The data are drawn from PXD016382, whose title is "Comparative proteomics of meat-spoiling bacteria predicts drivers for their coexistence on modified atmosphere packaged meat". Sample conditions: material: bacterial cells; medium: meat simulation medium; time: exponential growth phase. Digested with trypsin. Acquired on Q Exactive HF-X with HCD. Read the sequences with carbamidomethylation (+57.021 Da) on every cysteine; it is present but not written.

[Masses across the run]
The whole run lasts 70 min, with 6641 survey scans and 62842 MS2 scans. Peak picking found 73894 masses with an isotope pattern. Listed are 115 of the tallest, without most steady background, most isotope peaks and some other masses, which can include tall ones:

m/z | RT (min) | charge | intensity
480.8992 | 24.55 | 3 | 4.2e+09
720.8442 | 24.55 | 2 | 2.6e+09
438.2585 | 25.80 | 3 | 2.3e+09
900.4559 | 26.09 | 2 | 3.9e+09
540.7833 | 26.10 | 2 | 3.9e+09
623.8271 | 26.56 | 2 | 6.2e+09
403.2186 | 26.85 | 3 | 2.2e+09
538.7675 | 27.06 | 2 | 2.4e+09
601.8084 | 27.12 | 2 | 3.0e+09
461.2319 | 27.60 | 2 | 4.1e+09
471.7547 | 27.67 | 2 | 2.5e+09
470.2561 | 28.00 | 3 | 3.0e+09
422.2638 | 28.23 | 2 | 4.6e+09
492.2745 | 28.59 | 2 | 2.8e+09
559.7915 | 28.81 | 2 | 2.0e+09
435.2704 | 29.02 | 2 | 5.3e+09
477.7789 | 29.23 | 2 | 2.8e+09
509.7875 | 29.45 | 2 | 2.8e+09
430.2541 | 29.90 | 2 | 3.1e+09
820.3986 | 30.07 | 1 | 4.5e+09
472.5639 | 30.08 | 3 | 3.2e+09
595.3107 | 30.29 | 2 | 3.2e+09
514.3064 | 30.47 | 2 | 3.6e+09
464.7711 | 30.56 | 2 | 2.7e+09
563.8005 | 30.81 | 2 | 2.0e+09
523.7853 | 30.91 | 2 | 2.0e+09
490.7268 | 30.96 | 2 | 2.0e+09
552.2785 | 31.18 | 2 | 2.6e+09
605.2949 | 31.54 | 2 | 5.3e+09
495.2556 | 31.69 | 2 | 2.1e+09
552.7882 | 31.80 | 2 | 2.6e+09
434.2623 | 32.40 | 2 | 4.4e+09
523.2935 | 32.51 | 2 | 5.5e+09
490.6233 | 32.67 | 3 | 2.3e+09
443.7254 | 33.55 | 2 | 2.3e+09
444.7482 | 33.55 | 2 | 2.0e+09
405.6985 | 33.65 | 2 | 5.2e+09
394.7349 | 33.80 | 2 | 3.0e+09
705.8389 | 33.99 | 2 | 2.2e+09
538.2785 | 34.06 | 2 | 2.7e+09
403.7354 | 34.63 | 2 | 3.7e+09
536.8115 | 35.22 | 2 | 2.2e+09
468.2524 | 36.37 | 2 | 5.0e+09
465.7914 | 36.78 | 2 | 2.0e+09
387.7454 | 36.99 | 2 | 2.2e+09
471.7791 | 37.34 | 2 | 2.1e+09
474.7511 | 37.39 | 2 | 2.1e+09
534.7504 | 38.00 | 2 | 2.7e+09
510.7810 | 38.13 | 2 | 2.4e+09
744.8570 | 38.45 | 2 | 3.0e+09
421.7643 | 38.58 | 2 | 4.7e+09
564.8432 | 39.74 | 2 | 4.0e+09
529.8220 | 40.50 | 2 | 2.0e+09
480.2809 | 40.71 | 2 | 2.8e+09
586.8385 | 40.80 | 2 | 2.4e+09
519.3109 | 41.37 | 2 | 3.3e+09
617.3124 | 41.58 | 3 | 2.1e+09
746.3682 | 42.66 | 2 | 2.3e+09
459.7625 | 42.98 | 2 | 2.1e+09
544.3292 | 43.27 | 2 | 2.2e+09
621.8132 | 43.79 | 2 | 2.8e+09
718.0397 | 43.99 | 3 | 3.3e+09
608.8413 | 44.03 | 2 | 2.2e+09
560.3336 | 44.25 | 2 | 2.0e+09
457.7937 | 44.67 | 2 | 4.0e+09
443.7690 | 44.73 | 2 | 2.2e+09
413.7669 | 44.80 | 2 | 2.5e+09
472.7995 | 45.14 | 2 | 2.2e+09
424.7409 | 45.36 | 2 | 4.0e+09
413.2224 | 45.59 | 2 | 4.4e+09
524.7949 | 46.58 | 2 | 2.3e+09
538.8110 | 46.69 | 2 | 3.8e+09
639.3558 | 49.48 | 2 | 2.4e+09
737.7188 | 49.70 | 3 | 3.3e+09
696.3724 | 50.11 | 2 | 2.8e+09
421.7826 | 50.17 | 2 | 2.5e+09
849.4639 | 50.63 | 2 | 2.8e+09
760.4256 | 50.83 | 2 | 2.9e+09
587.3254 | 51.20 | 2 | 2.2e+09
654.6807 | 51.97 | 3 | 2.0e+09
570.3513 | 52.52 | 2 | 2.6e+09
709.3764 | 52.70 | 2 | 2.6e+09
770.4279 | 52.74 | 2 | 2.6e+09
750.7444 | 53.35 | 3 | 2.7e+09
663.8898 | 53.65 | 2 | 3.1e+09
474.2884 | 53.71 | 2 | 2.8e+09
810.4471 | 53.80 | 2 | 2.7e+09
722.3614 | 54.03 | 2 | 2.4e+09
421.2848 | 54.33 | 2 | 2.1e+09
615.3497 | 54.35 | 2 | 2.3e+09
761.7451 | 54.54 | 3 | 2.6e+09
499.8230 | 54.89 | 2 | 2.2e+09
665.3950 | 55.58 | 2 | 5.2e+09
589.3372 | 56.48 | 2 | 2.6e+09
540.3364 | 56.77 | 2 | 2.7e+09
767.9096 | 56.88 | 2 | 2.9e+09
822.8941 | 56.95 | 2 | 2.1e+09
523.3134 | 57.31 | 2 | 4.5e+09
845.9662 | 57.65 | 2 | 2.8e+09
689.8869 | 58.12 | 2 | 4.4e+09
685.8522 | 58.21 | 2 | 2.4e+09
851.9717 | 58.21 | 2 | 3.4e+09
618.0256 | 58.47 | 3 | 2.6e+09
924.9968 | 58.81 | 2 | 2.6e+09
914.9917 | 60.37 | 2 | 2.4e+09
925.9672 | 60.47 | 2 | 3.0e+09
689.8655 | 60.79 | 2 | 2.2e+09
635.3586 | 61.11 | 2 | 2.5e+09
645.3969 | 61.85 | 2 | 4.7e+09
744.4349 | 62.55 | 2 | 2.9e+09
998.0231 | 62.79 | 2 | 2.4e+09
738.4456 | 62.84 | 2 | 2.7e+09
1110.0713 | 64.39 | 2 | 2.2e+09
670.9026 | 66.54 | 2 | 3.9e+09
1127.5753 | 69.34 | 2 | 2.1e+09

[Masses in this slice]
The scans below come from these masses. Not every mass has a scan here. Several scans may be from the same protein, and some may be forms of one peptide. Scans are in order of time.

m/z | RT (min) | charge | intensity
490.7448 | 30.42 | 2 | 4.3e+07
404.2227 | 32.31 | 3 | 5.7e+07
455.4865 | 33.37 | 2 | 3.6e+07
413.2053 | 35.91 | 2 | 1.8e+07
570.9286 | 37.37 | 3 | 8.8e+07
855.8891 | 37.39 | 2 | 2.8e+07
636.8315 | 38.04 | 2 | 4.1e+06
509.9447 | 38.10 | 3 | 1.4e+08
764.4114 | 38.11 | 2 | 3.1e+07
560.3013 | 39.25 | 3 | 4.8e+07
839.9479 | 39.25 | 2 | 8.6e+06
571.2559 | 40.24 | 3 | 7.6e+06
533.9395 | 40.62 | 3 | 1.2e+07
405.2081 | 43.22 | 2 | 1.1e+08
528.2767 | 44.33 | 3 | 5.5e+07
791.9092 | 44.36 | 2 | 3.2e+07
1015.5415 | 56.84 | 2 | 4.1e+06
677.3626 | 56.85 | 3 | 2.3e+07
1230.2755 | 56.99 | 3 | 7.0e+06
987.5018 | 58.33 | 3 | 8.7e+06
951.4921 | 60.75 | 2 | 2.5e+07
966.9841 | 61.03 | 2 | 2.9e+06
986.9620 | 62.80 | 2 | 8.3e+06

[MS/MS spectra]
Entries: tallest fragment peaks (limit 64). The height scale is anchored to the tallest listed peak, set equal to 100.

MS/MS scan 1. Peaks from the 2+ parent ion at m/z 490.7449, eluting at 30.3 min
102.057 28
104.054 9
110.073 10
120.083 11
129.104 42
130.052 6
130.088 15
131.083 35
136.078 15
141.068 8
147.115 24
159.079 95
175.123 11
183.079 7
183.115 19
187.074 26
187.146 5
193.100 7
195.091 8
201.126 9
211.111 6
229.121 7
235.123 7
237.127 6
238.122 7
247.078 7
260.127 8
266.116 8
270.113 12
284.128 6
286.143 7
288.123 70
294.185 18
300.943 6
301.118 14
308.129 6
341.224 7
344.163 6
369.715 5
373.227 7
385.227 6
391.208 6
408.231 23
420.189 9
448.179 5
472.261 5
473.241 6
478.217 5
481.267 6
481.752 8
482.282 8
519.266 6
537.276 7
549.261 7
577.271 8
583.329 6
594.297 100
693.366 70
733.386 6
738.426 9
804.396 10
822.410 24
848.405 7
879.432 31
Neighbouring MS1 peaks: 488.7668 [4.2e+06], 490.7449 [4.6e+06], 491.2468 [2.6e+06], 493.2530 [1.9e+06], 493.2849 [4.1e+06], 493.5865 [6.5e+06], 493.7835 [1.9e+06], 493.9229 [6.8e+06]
Interpretation: TGEVGENFK
P(correct): 99%
Source protein: YkyA family protein (RAK27_01045, A0AAW9JNS2)
Assigned peaks: {"imm(E)": 102.057, "imm(F)": 120.083, "y1-H2O": 129.104, "y1-NH3": 130.088, "a2": 131.083, "b2-H2O": 141.068, "y1": 147.115, "b2": 159.079, "GE internal": 187.074, "EV-CO internal": 201.126, "EV-H2O internal": 211.111, "EV internal": 229.121, "a3": 260.127, "b3-H2O": 270.113, "GEV internal": 286.143, "b3": 288.123, "y2": 294.185, "GEN internal": 301.118, "y3": 408.231, "y4-H2O": 519.266, "y4": 537.276, "y5-NH3": 577.271, "y5": 594.297, "y6": 693.366, "y7-H2O": 804.396, "y7": 822.410, "y8": 879.432}

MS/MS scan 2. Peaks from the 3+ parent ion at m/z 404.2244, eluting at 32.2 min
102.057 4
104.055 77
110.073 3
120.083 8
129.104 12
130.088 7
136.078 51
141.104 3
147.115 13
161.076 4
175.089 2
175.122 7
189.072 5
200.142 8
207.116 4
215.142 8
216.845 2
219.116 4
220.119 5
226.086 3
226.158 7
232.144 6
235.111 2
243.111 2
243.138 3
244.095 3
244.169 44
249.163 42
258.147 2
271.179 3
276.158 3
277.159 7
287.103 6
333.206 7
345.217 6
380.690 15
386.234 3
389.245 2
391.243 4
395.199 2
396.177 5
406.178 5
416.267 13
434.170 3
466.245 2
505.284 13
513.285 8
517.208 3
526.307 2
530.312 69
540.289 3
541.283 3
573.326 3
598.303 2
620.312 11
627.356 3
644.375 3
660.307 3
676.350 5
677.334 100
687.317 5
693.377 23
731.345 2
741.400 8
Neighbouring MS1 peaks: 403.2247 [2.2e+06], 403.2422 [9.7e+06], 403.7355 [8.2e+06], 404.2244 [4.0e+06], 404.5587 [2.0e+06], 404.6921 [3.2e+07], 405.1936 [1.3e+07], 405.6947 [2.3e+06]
Interpretation: IENINTHLEK
P(correct): 90%
Source protein: YkyA family protein (RAK27_01045, A0AAW9JNS2)
Assigned peaks: {"imm(E)": 102.057, "imm(H)": 110.073, "y1-H2O": 129.104, "y1-NH3": 130.088, "y1": 147.115, "a2": 215.142, "b2": 243.138, "y2-H2O": 258.147, "y2": 276.158, "y3": 389.245, "y4": 526.307, "y9-H2O++": 540.289, "y5": 627.356, "y6": 741.400}
Likely interfering peptide: MGDNFPK/2 at m/z 404.69, with b2 189.072, y2 244.169, y3 391.243, y4 505.284, y5 620.312, y6 677.334

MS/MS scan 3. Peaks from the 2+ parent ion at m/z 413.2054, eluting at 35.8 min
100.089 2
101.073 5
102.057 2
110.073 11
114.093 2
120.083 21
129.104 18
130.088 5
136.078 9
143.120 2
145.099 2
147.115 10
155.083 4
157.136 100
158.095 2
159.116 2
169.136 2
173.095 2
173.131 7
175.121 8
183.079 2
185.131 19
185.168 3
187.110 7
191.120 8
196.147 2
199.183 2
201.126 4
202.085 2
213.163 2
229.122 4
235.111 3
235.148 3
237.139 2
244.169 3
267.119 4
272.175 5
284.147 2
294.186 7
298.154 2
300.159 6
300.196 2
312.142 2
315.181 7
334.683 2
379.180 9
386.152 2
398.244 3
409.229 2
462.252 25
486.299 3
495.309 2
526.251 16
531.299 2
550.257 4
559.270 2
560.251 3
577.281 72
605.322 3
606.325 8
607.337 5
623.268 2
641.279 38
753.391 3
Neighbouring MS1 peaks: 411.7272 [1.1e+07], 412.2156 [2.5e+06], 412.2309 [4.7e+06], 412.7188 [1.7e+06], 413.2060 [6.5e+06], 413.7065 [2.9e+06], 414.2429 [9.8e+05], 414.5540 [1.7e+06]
Interpretation: AIDFGM[Oxidation]R
P(correct): 95%
Source protein: Aspartyl/glutamyl-tRNA(Asn/Gln) amidotransferase subunit B (gatB, A0AAW9JTS0)
Assigned peaks: {"imm(F)": 120.083, "a2": 157.136, "y1-NH3": 158.095, "y1": 175.121, "b2": 185.131, "ID-CO internal": 201.126, "ID internal": 229.122, "b3": 300.159, "y5-H2O++": 312.142, "y3-CH4SO": 315.181, "y3": 379.180, "y4-CH4SO": 462.252, "y4": 526.251, "y5-CH4SO": 577.281, "y5-H2O": 623.268, "y5": 641.279}

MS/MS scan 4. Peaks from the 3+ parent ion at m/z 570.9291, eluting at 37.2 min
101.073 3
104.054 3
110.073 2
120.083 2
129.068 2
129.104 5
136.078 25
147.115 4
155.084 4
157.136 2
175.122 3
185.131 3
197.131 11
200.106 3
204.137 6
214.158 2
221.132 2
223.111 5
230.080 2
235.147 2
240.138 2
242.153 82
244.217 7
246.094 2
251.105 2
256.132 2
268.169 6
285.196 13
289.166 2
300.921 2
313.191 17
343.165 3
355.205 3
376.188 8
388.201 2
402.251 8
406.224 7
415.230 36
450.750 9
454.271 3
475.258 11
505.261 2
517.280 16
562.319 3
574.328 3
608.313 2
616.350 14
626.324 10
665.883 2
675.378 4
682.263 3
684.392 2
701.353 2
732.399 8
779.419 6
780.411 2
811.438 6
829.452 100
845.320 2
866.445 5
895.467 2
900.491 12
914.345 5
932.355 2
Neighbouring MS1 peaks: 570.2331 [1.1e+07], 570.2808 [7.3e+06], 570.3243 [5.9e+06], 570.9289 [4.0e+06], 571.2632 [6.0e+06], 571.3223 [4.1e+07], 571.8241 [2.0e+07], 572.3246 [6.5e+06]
Interpretation: NNHGSDGYSYVDLNR
P(correct): 99%
Source protein: Aspartyl/glutamyl-tRNA(Asn/Gln) amidotransferase subunit B (gatB, A0AAW9JTS0)
Assigned peaks: {"imm(H)": 110.073, "imm(Y)": 136.078, "y1": 175.122, "y2": 289.166, "y3": 402.251, "y4": 517.280, "y5": 616.350, "b7": 682.263, "y6": 779.419, "b8": 845.320, "y7": 866.445, "b9-H2O": 914.345, "b9": 932.355}
Likely interfering peptide: GALAPGTVVGDGK/2 at m/z 571.32, with b2 129.068, y1 147.115, y2 204.137, b3 242.153, b4 313.191, y4 376.188, y5 475.258, y6 574.328, y7 675.378, y8 732.399, y9 829.452, y10 900.491

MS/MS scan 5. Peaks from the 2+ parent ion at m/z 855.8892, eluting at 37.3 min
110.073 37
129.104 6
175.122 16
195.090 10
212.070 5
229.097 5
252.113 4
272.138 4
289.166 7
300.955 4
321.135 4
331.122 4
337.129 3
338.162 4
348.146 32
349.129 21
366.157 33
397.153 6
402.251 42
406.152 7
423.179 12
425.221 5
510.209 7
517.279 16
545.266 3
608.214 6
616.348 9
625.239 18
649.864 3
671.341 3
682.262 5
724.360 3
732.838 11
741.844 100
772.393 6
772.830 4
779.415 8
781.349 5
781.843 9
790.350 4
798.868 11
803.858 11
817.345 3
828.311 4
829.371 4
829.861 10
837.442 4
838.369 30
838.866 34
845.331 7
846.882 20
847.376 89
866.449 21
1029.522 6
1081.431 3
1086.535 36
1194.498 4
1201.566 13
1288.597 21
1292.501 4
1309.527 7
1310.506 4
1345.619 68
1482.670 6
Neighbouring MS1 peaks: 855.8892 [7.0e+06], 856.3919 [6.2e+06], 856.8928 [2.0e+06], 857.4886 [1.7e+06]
Same neutral mass as scan 4, at another charge and at about the same time. Shared peaks include scan 4's b8, y1, y2, y3, y4, y5, y6 and y7.
Interpretation: NNHGSDGYSYVDLNR
P(correct): 99%
Source protein: Aspartyl/glutamyl-tRNA(Asn/Gln) amidotransferase subunit B (gatB, A0AAW9JTS0)
Assigned peaks: {"imm(H)": 110.073, "y1": 175.122, "HG internal": 195.090, "b2-NH3": 212.070, "b2": 229.097, "NH internal": 252.113, "y2-NH3": 272.138, "y2": 289.166, "a3": 338.162, "b3-H2O": 348.146, "b3-NH3": 349.129, "b3": 366.157, "HGSD internal": 397.153, "y3": 402.251, "b4-NH3": 406.152, "b4": 423.179, "b5": 510.209, "y4": 517.279, "b6-NH3": 608.214, "y5": 616.348, "b6": 625.239, "b7": 682.262, "y13-H2O++": 732.838, "y13++": 741.844, "y6": 779.415, "y14-NH3++": 790.350, "y14++": 798.868, "b8": 845.331, "prec-H2O++": 846.882, "prec-NH3++": 847.376, "y7": 866.449, "y8": 1029.522, "y9": 1086.535, "b11": 1194.498, "y10": 1201.566, "y11": 1288.597, "b12-NH3": 1292.501, "b12": 1309.527, "y12": 1345.619, "y13": 1482.670}

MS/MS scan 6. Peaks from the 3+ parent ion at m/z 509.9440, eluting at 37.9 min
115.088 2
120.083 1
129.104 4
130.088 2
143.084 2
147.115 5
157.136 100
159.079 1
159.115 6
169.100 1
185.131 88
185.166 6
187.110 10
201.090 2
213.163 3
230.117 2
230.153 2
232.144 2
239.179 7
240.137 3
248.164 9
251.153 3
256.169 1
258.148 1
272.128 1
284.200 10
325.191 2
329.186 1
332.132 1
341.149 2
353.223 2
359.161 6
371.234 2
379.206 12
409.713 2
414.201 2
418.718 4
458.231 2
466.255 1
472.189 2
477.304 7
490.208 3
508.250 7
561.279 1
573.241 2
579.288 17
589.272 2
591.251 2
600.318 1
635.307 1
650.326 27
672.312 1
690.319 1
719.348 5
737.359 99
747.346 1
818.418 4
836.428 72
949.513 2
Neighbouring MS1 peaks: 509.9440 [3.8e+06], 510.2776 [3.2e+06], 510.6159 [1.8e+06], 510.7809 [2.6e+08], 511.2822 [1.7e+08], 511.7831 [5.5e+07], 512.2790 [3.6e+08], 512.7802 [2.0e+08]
Interpretation: AALALNCTISQHTK
P(correct): 90%
Source protein: Aspartyl/glutamyl-tRNA(Asn/Gln) amidotransferase subunit B (gatB, A0AAW9JTS0)
Assigned peaks: {"a2": 115.088, "y1-H2O": 129.104, "y1-NH3": 130.088, "b2": 143.084, "y1": 147.115, "y2-H2O": 230.153, "y2": 248.164, "b3": 256.169, "y5": 600.318}
Likely interfering peptide: ALVSAAEMTK/2 at m/z 510.78, with b2 185.131, b3 284.200, b4 371.234, y3 379.206, y4 508.250, y5 579.288, y6 650.326, y7 737.359, y8 836.428, y9 949.513

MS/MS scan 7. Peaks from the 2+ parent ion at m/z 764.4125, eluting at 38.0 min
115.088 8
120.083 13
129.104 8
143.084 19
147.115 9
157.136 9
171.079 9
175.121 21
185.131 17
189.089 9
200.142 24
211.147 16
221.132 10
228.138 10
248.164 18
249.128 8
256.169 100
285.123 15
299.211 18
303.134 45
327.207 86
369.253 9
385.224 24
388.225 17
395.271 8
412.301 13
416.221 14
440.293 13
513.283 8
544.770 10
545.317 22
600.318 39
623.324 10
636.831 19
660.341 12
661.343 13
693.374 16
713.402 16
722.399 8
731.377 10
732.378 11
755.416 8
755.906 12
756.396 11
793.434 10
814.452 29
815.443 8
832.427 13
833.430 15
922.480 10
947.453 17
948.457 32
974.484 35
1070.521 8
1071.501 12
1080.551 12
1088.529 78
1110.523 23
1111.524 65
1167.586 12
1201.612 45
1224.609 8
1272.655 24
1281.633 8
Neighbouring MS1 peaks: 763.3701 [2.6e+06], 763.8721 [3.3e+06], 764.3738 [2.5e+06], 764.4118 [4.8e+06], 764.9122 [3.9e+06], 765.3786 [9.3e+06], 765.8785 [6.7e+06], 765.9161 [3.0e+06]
The same neutral mass as scan 6, in a different charge state and at about the same time. Recurring here: scan 6's b2, b3, y1, y2 and y5.
Interpretation: AALALNCTISQHTK
P(correct): 99%
Source protein: Aspartyl/glutamyl-tRNA(Asn/Gln) amidotransferase subunit B (gatB, A0AAW9JTS0)
Assigned peaks: {"a2": 115.088, "y1-H2O": 129.104, "b2": 143.084, "y1": 147.115, "AL-CO internal": 157.136, "AL internal": 185.131, "LN-CO internal": 200.142, "LN internal": 228.138, "y2": 248.164, "b3": 256.169, "a4": 299.211, "b4": 327.207, "ALAL internal": 369.253, "y3": 385.224, "b5": 440.293, "y4": 513.283, "y9++": 544.770, "y5": 600.318, "y11++": 636.831, "y12++": 693.374, "y6": 713.402, "y7": 814.452, "y8": 974.484, "y9-H2O": 1070.521, "y9-NH3": 1071.501, "y9": 1088.529, "y10": 1201.612, "y11": 1272.655}
Likely interfering peptide: FTNSGTEAVM[Oxidation]STIR/2 at m/z 765.38, with y1 175.121, b2 249.128, y5 623.324, y6 722.399, y7 793.434, y8 922.480, y10 1080.551, y11 1167.586, y12 1281.633

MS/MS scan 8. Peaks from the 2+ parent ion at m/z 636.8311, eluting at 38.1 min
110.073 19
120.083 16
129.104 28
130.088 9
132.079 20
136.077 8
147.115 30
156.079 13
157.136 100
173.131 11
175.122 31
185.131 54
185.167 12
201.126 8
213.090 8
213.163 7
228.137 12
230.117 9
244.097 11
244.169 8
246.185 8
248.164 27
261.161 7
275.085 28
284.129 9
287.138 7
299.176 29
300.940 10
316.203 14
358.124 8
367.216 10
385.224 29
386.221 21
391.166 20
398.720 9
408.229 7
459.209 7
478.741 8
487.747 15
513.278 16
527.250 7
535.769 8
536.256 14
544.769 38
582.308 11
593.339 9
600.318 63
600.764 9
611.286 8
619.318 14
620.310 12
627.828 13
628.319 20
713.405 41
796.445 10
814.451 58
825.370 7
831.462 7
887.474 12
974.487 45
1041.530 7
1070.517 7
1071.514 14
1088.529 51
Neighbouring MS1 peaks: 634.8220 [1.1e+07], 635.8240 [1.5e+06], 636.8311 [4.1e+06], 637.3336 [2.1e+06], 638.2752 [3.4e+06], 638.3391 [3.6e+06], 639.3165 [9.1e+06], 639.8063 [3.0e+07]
Relative to scan 6, this peptide measures about 255.16 Da lighter. Recurring here: that scan's y1, y2 and y5.
Interpretation: ALNCTISQHTK
P(correct): 99%
Source protein: Aspartyl/glutamyl-tRNA(Asn/Gln) amidotransferase subunit B (gatB, A0AAW9JTS0)
Assigned peaks: {"imm(H)": 110.073, "y1-H2O": 129.104, "y1-NH3": 130.088, "y1": 147.115, "a2": 157.136, "IS-CO internal": 173.131, "b2": 185.131, "IS internal": 201.126, "LN internal": 228.137, "y2": 248.164, "NC internal": 275.085, "b3": 299.176, "y3-H2O": 367.216, "y3": 385.224, "b4": 459.209, "y8-H2O++": 478.741, "y8++": 487.747, "y9-H2O++": 535.769, "y9-NH3++": 536.256, "y9++": 544.769, "y5-H2O": 582.308, "y5": 600.318, "prec-H2O++": 627.828, "prec-NH3++": 628.319, "y6": 713.405, "y7-H2O": 796.445, "y7": 814.451, "y8": 974.487, "y9-H2O": 1070.517, "y9": 1088.529}

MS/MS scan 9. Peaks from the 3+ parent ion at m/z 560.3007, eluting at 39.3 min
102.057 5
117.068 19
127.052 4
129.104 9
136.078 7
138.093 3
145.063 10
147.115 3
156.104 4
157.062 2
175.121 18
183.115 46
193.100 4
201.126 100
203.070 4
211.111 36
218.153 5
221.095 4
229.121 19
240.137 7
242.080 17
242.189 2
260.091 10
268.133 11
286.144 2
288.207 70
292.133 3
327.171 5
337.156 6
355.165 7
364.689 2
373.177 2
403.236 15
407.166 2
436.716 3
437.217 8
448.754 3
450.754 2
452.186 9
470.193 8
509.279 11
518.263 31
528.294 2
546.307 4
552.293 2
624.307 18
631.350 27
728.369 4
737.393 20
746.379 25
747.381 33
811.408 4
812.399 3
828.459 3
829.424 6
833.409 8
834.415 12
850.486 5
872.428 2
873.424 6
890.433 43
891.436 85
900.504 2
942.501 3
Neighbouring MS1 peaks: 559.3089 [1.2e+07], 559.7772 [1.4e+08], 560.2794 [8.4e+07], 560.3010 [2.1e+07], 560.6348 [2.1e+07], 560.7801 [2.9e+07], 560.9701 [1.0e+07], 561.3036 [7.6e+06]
Interpretation: LKENQDTLLDYQAK
P(correct): 99%
Source protein: YkyA family protein (RAK27_01045, A0AAW9JNS2)
Assigned peaks: {"imm(E)": 102.057, "y1-H2O": 129.104, "imm(Y)": 136.078, "y1": 147.115, "y2-NH3": 201.126, "y2": 218.153, "b2": 242.189, "b6++": 364.689, "y4": 509.279, "b9++": 528.294, "y5": 624.307, "b6": 728.369, "y6": 737.393, "b7-H2O": 811.408, "b7": 829.424, "y7": 850.486, "b8": 942.501}
Likely interfering peptide: EVGSDLDDIR/2 at m/z 559.77, with y1 175.121, b2 229.121, b3 286.144, y2 288.207, b4 373.177, y3 403.236, y4 518.263, y5 631.350, y6 746.379, y7 833.409, y8 890.433

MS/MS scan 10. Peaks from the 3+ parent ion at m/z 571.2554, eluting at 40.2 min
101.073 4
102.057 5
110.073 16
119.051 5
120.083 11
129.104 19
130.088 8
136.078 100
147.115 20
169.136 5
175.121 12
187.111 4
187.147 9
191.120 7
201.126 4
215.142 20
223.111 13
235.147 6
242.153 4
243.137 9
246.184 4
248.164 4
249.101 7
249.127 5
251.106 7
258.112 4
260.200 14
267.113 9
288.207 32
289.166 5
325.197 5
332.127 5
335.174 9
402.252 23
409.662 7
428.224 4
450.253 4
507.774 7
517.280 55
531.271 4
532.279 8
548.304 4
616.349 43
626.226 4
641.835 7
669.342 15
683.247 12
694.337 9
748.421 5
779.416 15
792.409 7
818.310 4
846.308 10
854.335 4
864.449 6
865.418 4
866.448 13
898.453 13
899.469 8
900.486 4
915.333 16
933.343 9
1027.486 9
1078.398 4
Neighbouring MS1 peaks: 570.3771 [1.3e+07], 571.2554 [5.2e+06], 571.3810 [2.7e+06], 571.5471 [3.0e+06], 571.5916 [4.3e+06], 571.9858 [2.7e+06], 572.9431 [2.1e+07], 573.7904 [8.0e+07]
Compared with scan 4, the neutral mass is about 0.98 Da heavier. Shared peaks include that scan's y1, y2, y3, y4, y5, y6 and y7. Shifted by that mass: that scan's b7 to 683.247, b8 to 846.308, b9 to 933.343.
Interpretation: N[Deamidated]NHGSDGYSYVDLNR
P(correct): 75%
Not ruled out: NN[Deamidated]HGSDGYSYVDLNR (confidence 20%)
The peaks do not settle the modification site.
Source protein: Aspartyl/glutamyl-tRNA(Asn/Gln) amidotransferase subunit B (gatB, A0AAW9JTS0)
Assigned peaks under the best match: {"imm(H)": 110.073, "imm(Y)": 136.078, "y1": 175.121, "YS-CO internal": 223.111, "YS internal": 251.106, "y2": 289.166, "y3": 402.252, "y4": 517.280, "y5": 616.349, "b6": 626.226, "b7": 683.247, "y6": 779.416, "b8": 846.308, "y7": 866.448, "b9-H2O": 915.333, "b9": 933.343, "b10-H2O": 1078.398}

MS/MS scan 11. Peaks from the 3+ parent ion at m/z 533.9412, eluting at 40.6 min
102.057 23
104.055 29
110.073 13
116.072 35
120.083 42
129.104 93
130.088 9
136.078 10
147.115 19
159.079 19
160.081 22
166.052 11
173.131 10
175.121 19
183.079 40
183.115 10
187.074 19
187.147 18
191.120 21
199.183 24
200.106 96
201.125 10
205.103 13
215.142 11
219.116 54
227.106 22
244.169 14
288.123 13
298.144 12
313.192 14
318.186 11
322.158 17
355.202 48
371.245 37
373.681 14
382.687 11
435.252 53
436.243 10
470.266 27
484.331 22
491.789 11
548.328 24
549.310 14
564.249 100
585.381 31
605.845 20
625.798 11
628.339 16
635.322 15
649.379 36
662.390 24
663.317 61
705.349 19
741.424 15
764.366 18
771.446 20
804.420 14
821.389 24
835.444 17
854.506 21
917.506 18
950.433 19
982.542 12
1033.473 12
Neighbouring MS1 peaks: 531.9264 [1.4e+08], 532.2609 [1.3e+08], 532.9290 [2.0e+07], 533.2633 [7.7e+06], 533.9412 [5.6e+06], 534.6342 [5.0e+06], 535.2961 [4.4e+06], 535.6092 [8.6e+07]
Interpretation: RYDEVTGETILM[Oxidation]R picked at isotope +1
P(correct): 99%
Source protein: Aspartyl/glutamyl-tRNA(Asn/Gln) amidotransferase subunit B (gatB, A0AAW9JTS0)
Assigned peaks: {"imm(E)": 102.057, "imm(M)": 104.055, "imm(Y)": 136.078, "y1": 175.121, "TGE internal": 288.123, "y2": 322.158, "y3-CH4SO": 371.245, "b6-H2O++": 373.681, "b6++": 382.687, "y4-CH4SO": 484.331, "y4": 548.328, "b4": 564.249, "y5-CH4SO": 585.381, "a5": 635.322, "y5": 649.379, "b5": 663.317, "b6": 764.366, "y7-CH4SO": 771.446, "b7": 821.389, "y7": 835.444, "b8": 950.433, "b9-H2O": 1033.473}

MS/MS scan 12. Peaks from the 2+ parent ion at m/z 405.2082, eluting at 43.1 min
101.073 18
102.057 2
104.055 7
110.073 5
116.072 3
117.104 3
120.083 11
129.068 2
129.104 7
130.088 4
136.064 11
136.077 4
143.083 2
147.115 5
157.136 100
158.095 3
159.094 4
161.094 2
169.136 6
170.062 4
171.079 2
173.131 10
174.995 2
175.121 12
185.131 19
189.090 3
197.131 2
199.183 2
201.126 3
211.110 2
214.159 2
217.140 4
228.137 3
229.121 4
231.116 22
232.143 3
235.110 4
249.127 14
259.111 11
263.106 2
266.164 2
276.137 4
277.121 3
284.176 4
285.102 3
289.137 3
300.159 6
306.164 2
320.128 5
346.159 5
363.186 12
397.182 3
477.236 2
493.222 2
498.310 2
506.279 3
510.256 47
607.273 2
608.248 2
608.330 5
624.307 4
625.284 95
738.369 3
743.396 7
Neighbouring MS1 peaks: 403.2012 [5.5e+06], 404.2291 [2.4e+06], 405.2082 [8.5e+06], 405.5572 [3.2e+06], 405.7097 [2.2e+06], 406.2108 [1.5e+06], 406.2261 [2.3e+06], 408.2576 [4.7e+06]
Against scan 3, the neutral mass is about 15.99 Da lighter. The peaks in common include that scan's b2, b3 and y1. Moved by the same mass: that scan's y3 to 363.186, y4 to 510.256, y5 to 625.284.
Interpretation: AIDFGMR
P(correct): 99%
Source protein: Aspartyl/glutamyl-tRNA(Asn/Gln) amidotransferase subunit B (gatB, A0AAW9JTS0)
Assigned peaks: {"imm(M)": 104.055, "imm(F)": 120.083, "a2": 157.136, "y1-NH3": 158.095, "y1": 175.121, "b2": 185.131, "ID-CO internal": 201.126, "ID internal": 229.121, "DF-CO internal": 235.110, "DF internal": 263.106, "y2-NH3": 289.137, "b3": 300.159, "y2": 306.164, "DFG internal": 320.128, "y3-NH3": 346.159, "y3": 363.186, "y4": 510.256, "y5-H2O": 607.273, "y5": 625.284, "y6": 738.369}

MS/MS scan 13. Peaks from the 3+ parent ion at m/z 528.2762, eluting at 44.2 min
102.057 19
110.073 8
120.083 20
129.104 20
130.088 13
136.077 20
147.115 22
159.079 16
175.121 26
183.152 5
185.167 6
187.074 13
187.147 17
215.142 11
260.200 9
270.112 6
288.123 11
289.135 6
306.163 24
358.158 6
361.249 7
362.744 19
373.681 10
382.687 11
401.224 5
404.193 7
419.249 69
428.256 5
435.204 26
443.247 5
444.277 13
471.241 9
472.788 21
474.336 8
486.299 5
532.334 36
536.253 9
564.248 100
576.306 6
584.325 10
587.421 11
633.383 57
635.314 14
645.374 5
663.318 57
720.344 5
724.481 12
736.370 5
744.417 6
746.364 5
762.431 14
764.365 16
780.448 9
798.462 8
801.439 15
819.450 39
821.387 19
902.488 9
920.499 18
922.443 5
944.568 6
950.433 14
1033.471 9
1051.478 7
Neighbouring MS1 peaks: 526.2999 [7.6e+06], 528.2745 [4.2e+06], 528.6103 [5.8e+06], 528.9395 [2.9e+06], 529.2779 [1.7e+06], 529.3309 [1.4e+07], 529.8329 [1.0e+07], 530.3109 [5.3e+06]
Interpretation: RYDEVTGETILMR
P(correct): 99%
Source protein: Aspartyl/glutamyl-tRNA(Asn/Gln) amidotransferase subunit B (gatB, A0AAW9JTS0)
Assigned peaks: {"imm(E)": 102.057, "imm(Y)": 136.077, "TG internal": 159.079, "y1": 175.121, "GE internal": 187.074, "TI-CO internal": 187.147, "TI internal": 215.142, "TGE-H2O internal": 270.112, "TGE internal": 288.123, "y2-NH3": 289.135, "y2": 306.163, "b6-H2O++": 373.681, "b6++": 382.687, "y7-H2O++": 401.224, "y3": 419.249, "b3": 435.204, "y4": 532.334, "a4": 536.253, "b4": 564.248, "y5": 633.383, "b5": 663.318, "a6": 736.370, "y6-H2O": 744.417, "y6": 762.431, "b6": 764.365, "y7-H2O": 801.439, "y7": 819.450, "b7": 821.387, "y8-H2O": 902.488, "y8": 920.499, "a8": 922.443, "b8": 950.433, "b9-H2O": 1033.471, "b9": 1051.478}

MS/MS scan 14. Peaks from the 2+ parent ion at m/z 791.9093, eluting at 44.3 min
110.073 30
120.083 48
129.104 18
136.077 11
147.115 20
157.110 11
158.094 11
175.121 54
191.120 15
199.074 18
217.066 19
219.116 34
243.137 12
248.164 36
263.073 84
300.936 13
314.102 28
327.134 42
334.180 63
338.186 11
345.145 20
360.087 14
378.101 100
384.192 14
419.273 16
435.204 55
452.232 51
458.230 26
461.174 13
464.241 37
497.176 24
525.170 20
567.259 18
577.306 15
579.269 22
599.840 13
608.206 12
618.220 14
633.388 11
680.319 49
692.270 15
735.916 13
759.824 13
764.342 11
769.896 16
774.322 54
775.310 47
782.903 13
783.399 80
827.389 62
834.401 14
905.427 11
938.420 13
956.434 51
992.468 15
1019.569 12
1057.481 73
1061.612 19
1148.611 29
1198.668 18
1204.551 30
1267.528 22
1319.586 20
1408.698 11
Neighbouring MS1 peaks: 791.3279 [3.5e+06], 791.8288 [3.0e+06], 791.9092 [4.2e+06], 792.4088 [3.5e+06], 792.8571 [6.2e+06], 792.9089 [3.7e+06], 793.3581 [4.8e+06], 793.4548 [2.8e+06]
Same neutral mass as scan 13, at another charge and at about the same time. Recurring here: scan 13's b3, y1 and y5.
Interpretation: RYDEVTGETILMR
P(correct): 90%
Source protein: Aspartyl/glutamyl-tRNA(Asn/Gln) amidotransferase subunit B (gatB, A0AAW9JTS0)
Assigned peaks: {"imm(Y)": 136.077, "y1-H2O": 157.110, "y1-NH3": 158.094, "y1": 175.121, "b3": 435.204, "y5": 633.388, "prec-H2O++": 782.903, "prec-NH3++": 783.399, "y9": 1019.569, "y10": 1148.611, "b12": 1408.698}
Likely interfering peptide: M[Oxidation]DDFTEFTDSETK/2 at m/z 791.33, with y1 147.115, y2 248.164, b2 263.073, b3 378.101, y4 464.241, b4 525.170, y5 579.269, y6 680.319, y7 827.389, y8 956.434, y9 1057.481, y10 1204.551, y11 1319.586

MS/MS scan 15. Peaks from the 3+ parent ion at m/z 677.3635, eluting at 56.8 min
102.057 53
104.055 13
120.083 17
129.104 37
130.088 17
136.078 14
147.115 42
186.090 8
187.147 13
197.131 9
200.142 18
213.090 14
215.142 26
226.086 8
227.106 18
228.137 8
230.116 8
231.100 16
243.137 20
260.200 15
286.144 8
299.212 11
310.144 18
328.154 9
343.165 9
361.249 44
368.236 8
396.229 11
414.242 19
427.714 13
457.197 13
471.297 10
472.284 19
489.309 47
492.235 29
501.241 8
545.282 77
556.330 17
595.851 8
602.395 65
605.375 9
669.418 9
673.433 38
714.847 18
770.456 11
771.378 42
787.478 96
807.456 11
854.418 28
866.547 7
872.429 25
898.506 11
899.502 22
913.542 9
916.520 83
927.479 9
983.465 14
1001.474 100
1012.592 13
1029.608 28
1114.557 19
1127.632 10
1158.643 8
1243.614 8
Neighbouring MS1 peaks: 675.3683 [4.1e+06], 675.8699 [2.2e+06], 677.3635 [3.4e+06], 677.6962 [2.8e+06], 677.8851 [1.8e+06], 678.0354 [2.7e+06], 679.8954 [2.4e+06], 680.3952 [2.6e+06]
Interpretation: KAVDMPETELENAIQTLK
P(correct): 99%
Source protein: YkyA family protein (RAK27_01045, A0AAW9JNS2)
Assigned peaks: {"imm(E)": 102.057, "imm(M)": 104.055, "y1-H2O": 129.104, "y1-NH3": 130.088, "y1": 147.115, "NA internal": 186.090, "TL-CO internal": 187.147, "TL-H2O internal": 197.131, "b2": 200.142, "ET-H2O internal": 213.090, "TL internal": 215.142, "PE internal": 227.106, "QT internal": 230.116, "ET internal": 231.100, "EL internal": 243.137, "y2": 260.200, "AVD internal": 286.144, "b3": 299.212, "PET-H2O internal": 310.144, "PET internal": 328.154, "y3": 361.249, "b4-H2O": 396.229, "b4": 414.242, "b8-H2O++": 427.714, "PETE internal": 457.197, "y4-H2O": 471.297, "y4-NH3": 472.284, "y4": 489.309, "b9-H2O++": 492.235, "b9++": 501.241, "b5": 545.282, "y5": 602.395, "y6": 673.433, "b13++": 714.847, "y7-NH3": 770.456, "b7": 771.378, "y7": 787.478, "b8-H2O": 854.418, "b8": 872.429, "y8-H2O": 898.506, "y8-NH3": 899.502, "y8": 916.520, "b9-H2O": 983.465, "b9": 1001.474, "y9": 1029.608, "b10": 1114.557, "y10": 1158.643, "b11": 1243.614}
Likely interfering peptide: NIDVMLLGPQVR/2 at m/z 677.89, with b2 228.137, b3 343.165, y5 556.330, y8 913.542, y10 1127.632

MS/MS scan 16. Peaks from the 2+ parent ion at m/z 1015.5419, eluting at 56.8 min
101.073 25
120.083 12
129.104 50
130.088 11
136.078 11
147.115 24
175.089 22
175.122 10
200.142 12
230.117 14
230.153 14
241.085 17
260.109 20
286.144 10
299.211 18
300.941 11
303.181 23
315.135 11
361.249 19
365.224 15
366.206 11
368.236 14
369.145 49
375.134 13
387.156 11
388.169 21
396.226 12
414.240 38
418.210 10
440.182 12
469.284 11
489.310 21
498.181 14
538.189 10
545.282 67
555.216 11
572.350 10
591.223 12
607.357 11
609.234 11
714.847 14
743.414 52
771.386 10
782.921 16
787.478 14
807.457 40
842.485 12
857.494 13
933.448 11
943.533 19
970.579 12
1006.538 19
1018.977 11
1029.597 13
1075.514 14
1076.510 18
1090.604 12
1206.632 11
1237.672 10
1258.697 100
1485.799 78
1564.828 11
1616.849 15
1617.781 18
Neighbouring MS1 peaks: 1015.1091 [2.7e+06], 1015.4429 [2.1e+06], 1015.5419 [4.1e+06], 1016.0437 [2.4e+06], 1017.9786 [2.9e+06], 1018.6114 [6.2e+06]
Same neutral mass as scan 15, at another charge and at about the same time. The peaks in common include that scan's b4, b5, b7, b13++, y1, y3, y4 and y7.
Interpretation: KAVDMPETELENAIQTLK
P(correct): 99%
Source protein: YkyA family protein (RAK27_01045, A0AAW9JNS2)
Assigned peaks: {"imm(Q)": 101.073, "y1-H2O": 129.104, "y1-NH3": 130.088, "y1": 147.115, "b2": 200.142, "AVD internal": 286.144, "b3": 299.211, "ENA internal": 315.135, "y3": 361.249, "b4-H2O": 396.226, "b4": 414.240, "y4": 489.310, "b5": 545.282, "b13++": 714.847, "b7": 771.386, "y7": 787.478, "prec-H2O++": 1006.538, "y13": 1485.799, "y14": 1616.849}

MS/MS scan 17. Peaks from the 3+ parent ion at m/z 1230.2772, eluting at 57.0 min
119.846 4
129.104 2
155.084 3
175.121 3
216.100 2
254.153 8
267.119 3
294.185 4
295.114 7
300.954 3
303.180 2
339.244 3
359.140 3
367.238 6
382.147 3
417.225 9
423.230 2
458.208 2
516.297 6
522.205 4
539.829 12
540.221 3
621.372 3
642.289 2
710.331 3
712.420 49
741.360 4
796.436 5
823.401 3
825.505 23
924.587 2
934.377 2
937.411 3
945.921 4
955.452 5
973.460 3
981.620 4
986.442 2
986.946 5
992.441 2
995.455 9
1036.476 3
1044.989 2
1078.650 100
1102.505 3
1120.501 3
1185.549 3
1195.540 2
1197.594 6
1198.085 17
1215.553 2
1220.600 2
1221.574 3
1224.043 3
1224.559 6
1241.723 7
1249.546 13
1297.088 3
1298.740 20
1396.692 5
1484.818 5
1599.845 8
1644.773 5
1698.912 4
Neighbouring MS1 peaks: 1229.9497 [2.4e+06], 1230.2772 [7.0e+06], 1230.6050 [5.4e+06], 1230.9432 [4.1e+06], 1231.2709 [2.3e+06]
Interpretation: M[Oxidation]FSSAPAHFGAEPNTNTNVVDWGYPGVLPVVNQR picked at isotope +1
P(correct): 99%
Source protein: Aspartyl/glutamyl-tRNA(Asn/Gln) amidotransferase subunit B (gatB, A0AAW9JTS0)
Assigned peaks: {"PG internal": 155.084, "y1": 175.121, "NT internal": 216.100, "PGV internal": 254.153, "a2": 267.119, "b2": 295.114, "y2": 303.180, "DWG internal": 359.140, "PGVL internal": 367.238, "b3": 382.147, "y3": 417.225, "VDWG internal": 458.208, "y4": 516.297, "b5-H2O": 522.205, "y10++": 539.829, "b5": 540.221, "PNTNTN internal": 642.289, "y6": 712.420, "y7": 825.505, "b18-NH3++": 937.411, "b18++": 945.921, "b19-H2O++": 986.442, "b19-NH3++": 986.946, "b9": 992.441, "b19++": 995.455, "b20-NH3++": 1036.476, "b20++": 1044.989, "y10": 1078.650, "b21++": 1102.505, "b11": 1120.501, "b12-CH4SO": 1185.549, "b22++": 1195.540, "b23++": 1224.043, "y11": 1241.723, "b12": 1249.546, "y12": 1298.740, "y13": 1484.818, "y14": 1599.845, "y15": 1698.912}

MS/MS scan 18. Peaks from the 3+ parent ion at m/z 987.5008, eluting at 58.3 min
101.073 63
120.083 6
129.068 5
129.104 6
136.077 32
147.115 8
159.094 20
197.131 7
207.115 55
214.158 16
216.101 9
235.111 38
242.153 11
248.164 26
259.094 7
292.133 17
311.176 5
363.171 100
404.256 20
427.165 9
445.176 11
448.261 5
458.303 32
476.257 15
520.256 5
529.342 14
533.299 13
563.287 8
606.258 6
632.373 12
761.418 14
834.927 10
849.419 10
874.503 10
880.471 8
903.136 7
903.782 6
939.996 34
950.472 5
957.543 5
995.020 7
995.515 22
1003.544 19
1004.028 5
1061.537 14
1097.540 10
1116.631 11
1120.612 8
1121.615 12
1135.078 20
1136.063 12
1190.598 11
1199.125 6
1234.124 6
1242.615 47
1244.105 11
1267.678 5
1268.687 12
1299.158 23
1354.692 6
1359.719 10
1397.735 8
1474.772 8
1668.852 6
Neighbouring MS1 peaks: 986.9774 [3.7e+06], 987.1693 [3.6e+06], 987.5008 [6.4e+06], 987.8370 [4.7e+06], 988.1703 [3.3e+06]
Interpretation: AYQISQFDQPIGHDGWIEIEVEGVTK picked at isotope +1
P(correct): 99%
Source protein: Aspartyl/glutamyl-tRNA(Asn/Gln) amidotransferase subunit B (gatB, A0AAW9JTS0)
Assigned peaks: {"imm(Q)": 101.073, "imm(F)": 120.083, "y1-H2O": 129.104, "imm(Y)": 136.077, "y1": 147.115, "imm(W)": 159.094, "a2": 207.115, "QI-CO internal": 214.158, "SQ internal": 216.101, "b2": 235.111, "QI internal": 242.153, "y2": 248.164, "YQ internal": 292.133, "b3": 363.171, "y4": 404.256, "a4": 448.261, "b4": 476.257, "PIGHD internal": 520.256, "y5": 533.299, "b5": 563.287, "y6": 632.373, "y7": 761.418, "y15++": 834.927, "y8": 874.503, "y17++": 939.996, "y18-H2O++": 995.020, "y18-NH3++": 995.515, "y9": 1003.544, "y18++": 1004.028, "y19++": 1061.537, "y10": 1116.631, "y20++": 1135.078, "y21-NH3++": 1190.598, "y22-NH3++": 1234.124, "y22++": 1242.615, "y23++": 1299.158, "y24-NH3++": 1354.692, "y12": 1359.719, "y13": 1474.772, "y15": 1668.852}

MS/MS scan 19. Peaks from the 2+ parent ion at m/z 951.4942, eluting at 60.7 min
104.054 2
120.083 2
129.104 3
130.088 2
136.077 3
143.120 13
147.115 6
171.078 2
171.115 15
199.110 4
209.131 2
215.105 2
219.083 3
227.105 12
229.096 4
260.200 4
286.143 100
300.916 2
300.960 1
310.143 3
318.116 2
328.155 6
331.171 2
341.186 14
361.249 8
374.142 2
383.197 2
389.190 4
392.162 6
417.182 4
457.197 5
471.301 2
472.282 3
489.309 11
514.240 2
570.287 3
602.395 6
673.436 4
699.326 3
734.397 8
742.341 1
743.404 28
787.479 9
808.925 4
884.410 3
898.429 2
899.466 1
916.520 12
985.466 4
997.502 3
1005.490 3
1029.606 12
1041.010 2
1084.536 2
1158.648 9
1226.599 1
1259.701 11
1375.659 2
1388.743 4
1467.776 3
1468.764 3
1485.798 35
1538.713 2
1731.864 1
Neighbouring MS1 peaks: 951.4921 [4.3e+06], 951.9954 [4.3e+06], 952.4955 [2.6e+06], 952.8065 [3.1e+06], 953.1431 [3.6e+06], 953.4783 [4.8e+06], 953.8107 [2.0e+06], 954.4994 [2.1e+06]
Compared with scan 15, the neutral mass is about 128.09 Da lighter. The peaks in common include scan 15's y3, y4, y5, y6, y7, y8, y9 and y10. Shifted by that mass: that scan's b3 to 171.115 (b2 here), b4 to 286.143 (b3 here), b5 to 417.182 (b4 here).
Interpretation: AVDMPETELENAIQTLK
P(correct): 99%
Source protein: YkyA family protein (RAK27_01045, A0AAW9JNS2)
Assigned peaks: {"imm(M)": 104.054, "y1-H2O": 129.104, "y1-NH3": 130.088, "a2": 143.120, "y1": 147.115, "b2": 171.115, "PE-CO internal": 199.110, "VD internal": 215.105, "PE internal": 227.105, "y2": 260.200, "b3": 286.143, "PET-H2O internal": 310.143, "PET internal": 328.155, "y3": 361.249, "a4": 389.190, "b4": 417.182, "PETE internal": 457.197, "y4-H2O": 471.301, "y4-NH3": 472.282, "y4": 489.309, "b5": 514.240, "PETEL internal": 570.287, "y5": 602.395, "y6": 673.436, "PETELE internal": 699.326, "y13-H2O++": 734.397, "y13++": 743.404, "y7": 787.479, "y14++": 808.925, "y8": 916.520, "y9": 1029.606, "y10": 1158.648, "y11": 1259.701, "y12": 1388.743, "y13-H2O": 1467.776, "y13-NH3": 1468.764, "y13": 1485.798, "y15": 1731.864}

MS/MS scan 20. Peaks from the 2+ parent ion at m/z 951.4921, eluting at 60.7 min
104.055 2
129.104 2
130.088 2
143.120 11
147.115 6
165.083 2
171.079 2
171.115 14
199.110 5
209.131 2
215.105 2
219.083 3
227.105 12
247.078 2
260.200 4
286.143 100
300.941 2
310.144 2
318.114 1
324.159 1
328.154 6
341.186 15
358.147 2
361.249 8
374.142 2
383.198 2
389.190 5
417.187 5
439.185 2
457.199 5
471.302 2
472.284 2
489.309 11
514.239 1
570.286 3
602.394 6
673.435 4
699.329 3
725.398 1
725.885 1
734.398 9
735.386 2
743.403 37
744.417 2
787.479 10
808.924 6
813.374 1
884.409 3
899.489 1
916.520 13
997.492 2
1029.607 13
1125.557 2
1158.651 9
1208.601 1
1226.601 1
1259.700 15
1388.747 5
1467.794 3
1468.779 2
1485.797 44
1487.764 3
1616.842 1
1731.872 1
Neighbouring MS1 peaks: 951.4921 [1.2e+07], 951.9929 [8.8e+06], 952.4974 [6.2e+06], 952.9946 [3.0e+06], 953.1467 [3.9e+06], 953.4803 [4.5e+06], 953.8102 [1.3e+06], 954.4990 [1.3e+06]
Same precursor as scan 19 and at about the same time. Recurring here: that scan's y9, y10, y11, y12, y13, y13++, y14++ and y15.
Interpretation: AVDMPETELENAIQTLK
P(correct): 99%
Source protein: YkyA family protein (RAK27_01045, A0AAW9JNS2)
Assigned peaks: {"imm(M)": 104.055, "y1-H2O": 129.104, "y1-NH3": 130.088, "a2": 143.120, "y1": 147.115, "b2": 171.115, "PE-CO internal": 199.110, "VD internal": 215.105, "DM-CO internal": 219.083, "PE internal": 227.105, "DM internal": 247.078, "y2": 260.200, "b3": 286.143, "PET-H2O internal": 310.144, "PET internal": 328.154, "MPE internal": 358.147, "y3": 361.249, "a4": 389.190, "b4": 417.187, "PETE internal": 457.199, "y4-H2O": 471.302, "y4-NH3": 472.284, "y4": 489.309, "b5": 514.239, "PETEL internal": 570.286, "y5": 602.394, "y6": 673.435, "PETELE internal": 699.329, "y13-H2O++": 734.398, "y13++": 743.403, "y7": 787.479, "y14++": 808.924, "y8-NH3": 899.489, "y8": 916.520, "y9": 1029.607, "y10": 1158.651, "y11": 1259.700, "y12": 1388.747, "y13-H2O": 1467.794, "y13-NH3": 1468.779, "y13": 1485.797, "y14": 1616.842, "y15": 1731.872}

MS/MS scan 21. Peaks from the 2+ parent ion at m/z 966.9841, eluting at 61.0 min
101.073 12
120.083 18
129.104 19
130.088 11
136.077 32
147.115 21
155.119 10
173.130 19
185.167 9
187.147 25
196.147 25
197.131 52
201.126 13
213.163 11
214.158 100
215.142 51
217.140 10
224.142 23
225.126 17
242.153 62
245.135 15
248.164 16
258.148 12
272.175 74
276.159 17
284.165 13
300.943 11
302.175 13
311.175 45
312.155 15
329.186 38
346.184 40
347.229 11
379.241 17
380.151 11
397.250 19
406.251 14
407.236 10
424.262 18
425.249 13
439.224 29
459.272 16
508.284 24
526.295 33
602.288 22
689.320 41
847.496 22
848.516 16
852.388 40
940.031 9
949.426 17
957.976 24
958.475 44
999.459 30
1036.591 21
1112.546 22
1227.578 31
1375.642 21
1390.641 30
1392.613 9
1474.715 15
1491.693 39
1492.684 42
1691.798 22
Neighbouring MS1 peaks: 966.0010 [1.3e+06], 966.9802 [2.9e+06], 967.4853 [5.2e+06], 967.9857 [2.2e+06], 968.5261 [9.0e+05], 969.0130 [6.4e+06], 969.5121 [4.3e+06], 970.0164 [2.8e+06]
Interpretation: QLSITYDLFYSYYEK
P(correct): 99%
Source protein: YkyA family protein (RAK27_01045, A0AAW9JNS2)
Assigned peaks: {"a1": 101.073, "imm(F)": 120.083, "y1-H2O": 129.104, "y1-NH3": 130.088, "imm(Y)": 136.077, "y1": 147.115, "LS-CO internal": 173.130, "IT-CO internal": 187.147, "IT-H2O internal": 197.131, "LS internal": 201.126, "a2": 214.158, "IT internal": 215.142, "b2-H2O": 224.142, "b2-NH3": 225.126, "b2": 242.153, "y2-H2O": 258.148, "y2": 276.159, "SIT-H2O internal": 284.165, "SIT internal": 302.175, "b3-H2O": 311.175, "b3": 329.186, "TYD internal": 380.151, "b4-H2O": 424.262, "b4-NH3": 425.249, "y3": 439.224, "b5-NH3": 526.295, "y4": 602.288, "y5": 689.320, "y6": 852.388, "prec-H2O++": 957.976, "prec-NH3++": 958.475, "y7": 999.459, "y8": 1112.546, "y9": 1227.578, "y10": 1390.641, "y11": 1491.693, "y11 isotope": 1492.684, "y13": 1691.798}

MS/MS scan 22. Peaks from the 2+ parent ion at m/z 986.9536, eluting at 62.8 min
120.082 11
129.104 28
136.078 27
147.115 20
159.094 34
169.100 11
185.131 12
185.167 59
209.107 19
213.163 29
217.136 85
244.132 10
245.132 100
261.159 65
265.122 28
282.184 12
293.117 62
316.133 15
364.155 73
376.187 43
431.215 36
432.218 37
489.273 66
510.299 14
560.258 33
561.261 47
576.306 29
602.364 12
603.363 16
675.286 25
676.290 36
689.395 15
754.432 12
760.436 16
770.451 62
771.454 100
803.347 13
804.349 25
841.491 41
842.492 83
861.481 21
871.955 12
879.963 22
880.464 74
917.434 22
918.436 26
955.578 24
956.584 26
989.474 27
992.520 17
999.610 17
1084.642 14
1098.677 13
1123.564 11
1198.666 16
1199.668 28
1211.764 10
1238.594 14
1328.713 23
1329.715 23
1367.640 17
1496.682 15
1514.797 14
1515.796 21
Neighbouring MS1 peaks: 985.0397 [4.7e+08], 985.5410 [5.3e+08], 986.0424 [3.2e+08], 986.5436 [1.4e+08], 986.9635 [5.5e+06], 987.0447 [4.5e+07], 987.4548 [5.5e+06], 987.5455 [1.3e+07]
Interpretation: YEALEEDMMTALSNDLK
P(correct): 90%
Source protein: YkyA family protein (RAK27_01045, A0AAW9JNS2)
Assigned peaks: {"y1-H2O": 129.104, "imm(Y)": 136.078, "y1": 147.115, "a2": 265.122, "b2": 293.117, "b3": 364.155, "y4": 489.273, "y5": 576.306, "y6": 689.395, "y7": 760.436, "y8": 861.481, "y9": 992.520, "y10": 1123.564, "y11": 1238.594, "y12": 1367.640, "y13": 1496.682}

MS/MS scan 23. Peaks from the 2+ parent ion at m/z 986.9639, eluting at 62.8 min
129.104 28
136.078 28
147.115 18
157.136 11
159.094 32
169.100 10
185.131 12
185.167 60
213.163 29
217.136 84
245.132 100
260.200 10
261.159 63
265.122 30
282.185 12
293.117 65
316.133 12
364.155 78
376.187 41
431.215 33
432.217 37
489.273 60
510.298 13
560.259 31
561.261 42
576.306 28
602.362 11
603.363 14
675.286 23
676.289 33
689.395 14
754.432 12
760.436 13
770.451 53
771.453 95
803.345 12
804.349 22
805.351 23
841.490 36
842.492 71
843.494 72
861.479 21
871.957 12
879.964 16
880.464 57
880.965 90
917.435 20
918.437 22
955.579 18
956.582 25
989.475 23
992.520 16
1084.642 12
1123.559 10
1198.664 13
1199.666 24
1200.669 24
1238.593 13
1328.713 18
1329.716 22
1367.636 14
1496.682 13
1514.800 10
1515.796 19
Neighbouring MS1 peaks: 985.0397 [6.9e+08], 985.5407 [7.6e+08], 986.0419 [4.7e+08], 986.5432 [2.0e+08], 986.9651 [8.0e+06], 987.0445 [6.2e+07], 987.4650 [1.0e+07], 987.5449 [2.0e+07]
The same precursor as scan 22 and at about the same time. Shared peaks include scan 22's y6, y7, y8, y9, y10, y11, y12 and y13.
Interpretation: YEALEEDMMTALSNDLK
P(correct): 99%
Source protein: YkyA family protein (RAK27_01045, A0AAW9JNS2)
Assigned peaks: {"y1-H2O": 129.104, "imm(Y)": 136.078, "y1": 147.115, "y2": 260.200, "a2": 265.122, "b2": 293.117, "b3": 364.155, "y4": 489.273, "y5": 576.306, "y6": 689.395, "y7": 760.436, "y8": 861.479, "y9": 992.520, "y10": 1123.559, "y11": 1238.593, "y12": 1367.636, "y13": 1496.682}

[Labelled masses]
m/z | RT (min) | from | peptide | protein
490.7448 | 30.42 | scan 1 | TGEVGENFK | YkyA family protein (A0AAW9JNS2)
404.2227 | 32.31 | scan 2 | IENINTHLEK | YkyA family protein (A0AAW9JNS2)
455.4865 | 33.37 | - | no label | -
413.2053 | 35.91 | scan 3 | AIDFGM[Oxidation]R | gatB
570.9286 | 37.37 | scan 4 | NNHGSDGYSYVDLNR | gatB
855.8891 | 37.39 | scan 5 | NNHGSDGYSYVDLNR | gatB
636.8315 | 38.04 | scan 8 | ALNCTISQHTK | gatB
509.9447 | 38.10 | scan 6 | AALALNCTISQHTK | gatB
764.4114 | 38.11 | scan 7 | AALALNCTISQHTK | gatB
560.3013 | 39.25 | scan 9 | LKENQDTLLDYQAK | YkyA family protein (A0AAW9JNS2)
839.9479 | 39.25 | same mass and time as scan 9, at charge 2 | LKENQDTLLDYQAK | YkyA family protein (A0AAW9JNS2)
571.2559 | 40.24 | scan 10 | N[Deamidated]NHGSDGYSYVDLNR (site uncertain) | gatB
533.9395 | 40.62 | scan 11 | RYDEVTGETILM[Oxidation]R picked at isotope +1 | gatB
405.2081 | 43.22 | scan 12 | AIDFGMR | gatB
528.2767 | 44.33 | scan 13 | RYDEVTGETILMR | gatB
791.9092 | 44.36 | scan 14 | RYDEVTGETILMR | gatB
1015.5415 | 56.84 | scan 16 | KAVDMPETELENAIQTLK | YkyA family protein (A0AAW9JNS2)
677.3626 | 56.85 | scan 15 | KAVDMPETELENAIQTLK | YkyA family protein (A0AAW9JNS2)
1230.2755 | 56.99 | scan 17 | M[Oxidation]FSSAPAHFGAEPNTNTNVVDWGYPGVLPVVNQR picked at isotope +1 | gatB
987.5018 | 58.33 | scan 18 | AYQISQFDQPIGHDGWIEIEVEGVTK picked at isotope +1 | gatB
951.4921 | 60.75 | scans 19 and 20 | AVDMPETELENAIQTLK | YkyA family protein (A0AAW9JNS2)
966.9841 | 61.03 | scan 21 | QLSITYDLFYSYYEK | YkyA family protein (A0AAW9JNS2)
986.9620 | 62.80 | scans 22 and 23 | YEALEEDMMTALSNDLK | YkyA family protein (A0AAW9JNS2)

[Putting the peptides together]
- Scans 1, 2, 9, 15, 16, 19, 20, 21, 22 and 23: 7 peptides of YkyA family protein (RAK27_01045, A0AAW9JNS2). These scans cover residues 48-74, 86-94 and 110-156 of its 224 residues.
- Scans 3, 4, 5, 6, 7, 8, 10, 11, 12, 13, 14, 17 and 18: 7 peptides of Aspartyl/glutamyl-tRNA(Asn/Gln) amidotransferase subunit B (gatB, A0AAW9JTS0). These scans cover residues 21-75, 89-114, 130-144 and 248-260 of its 476 residues.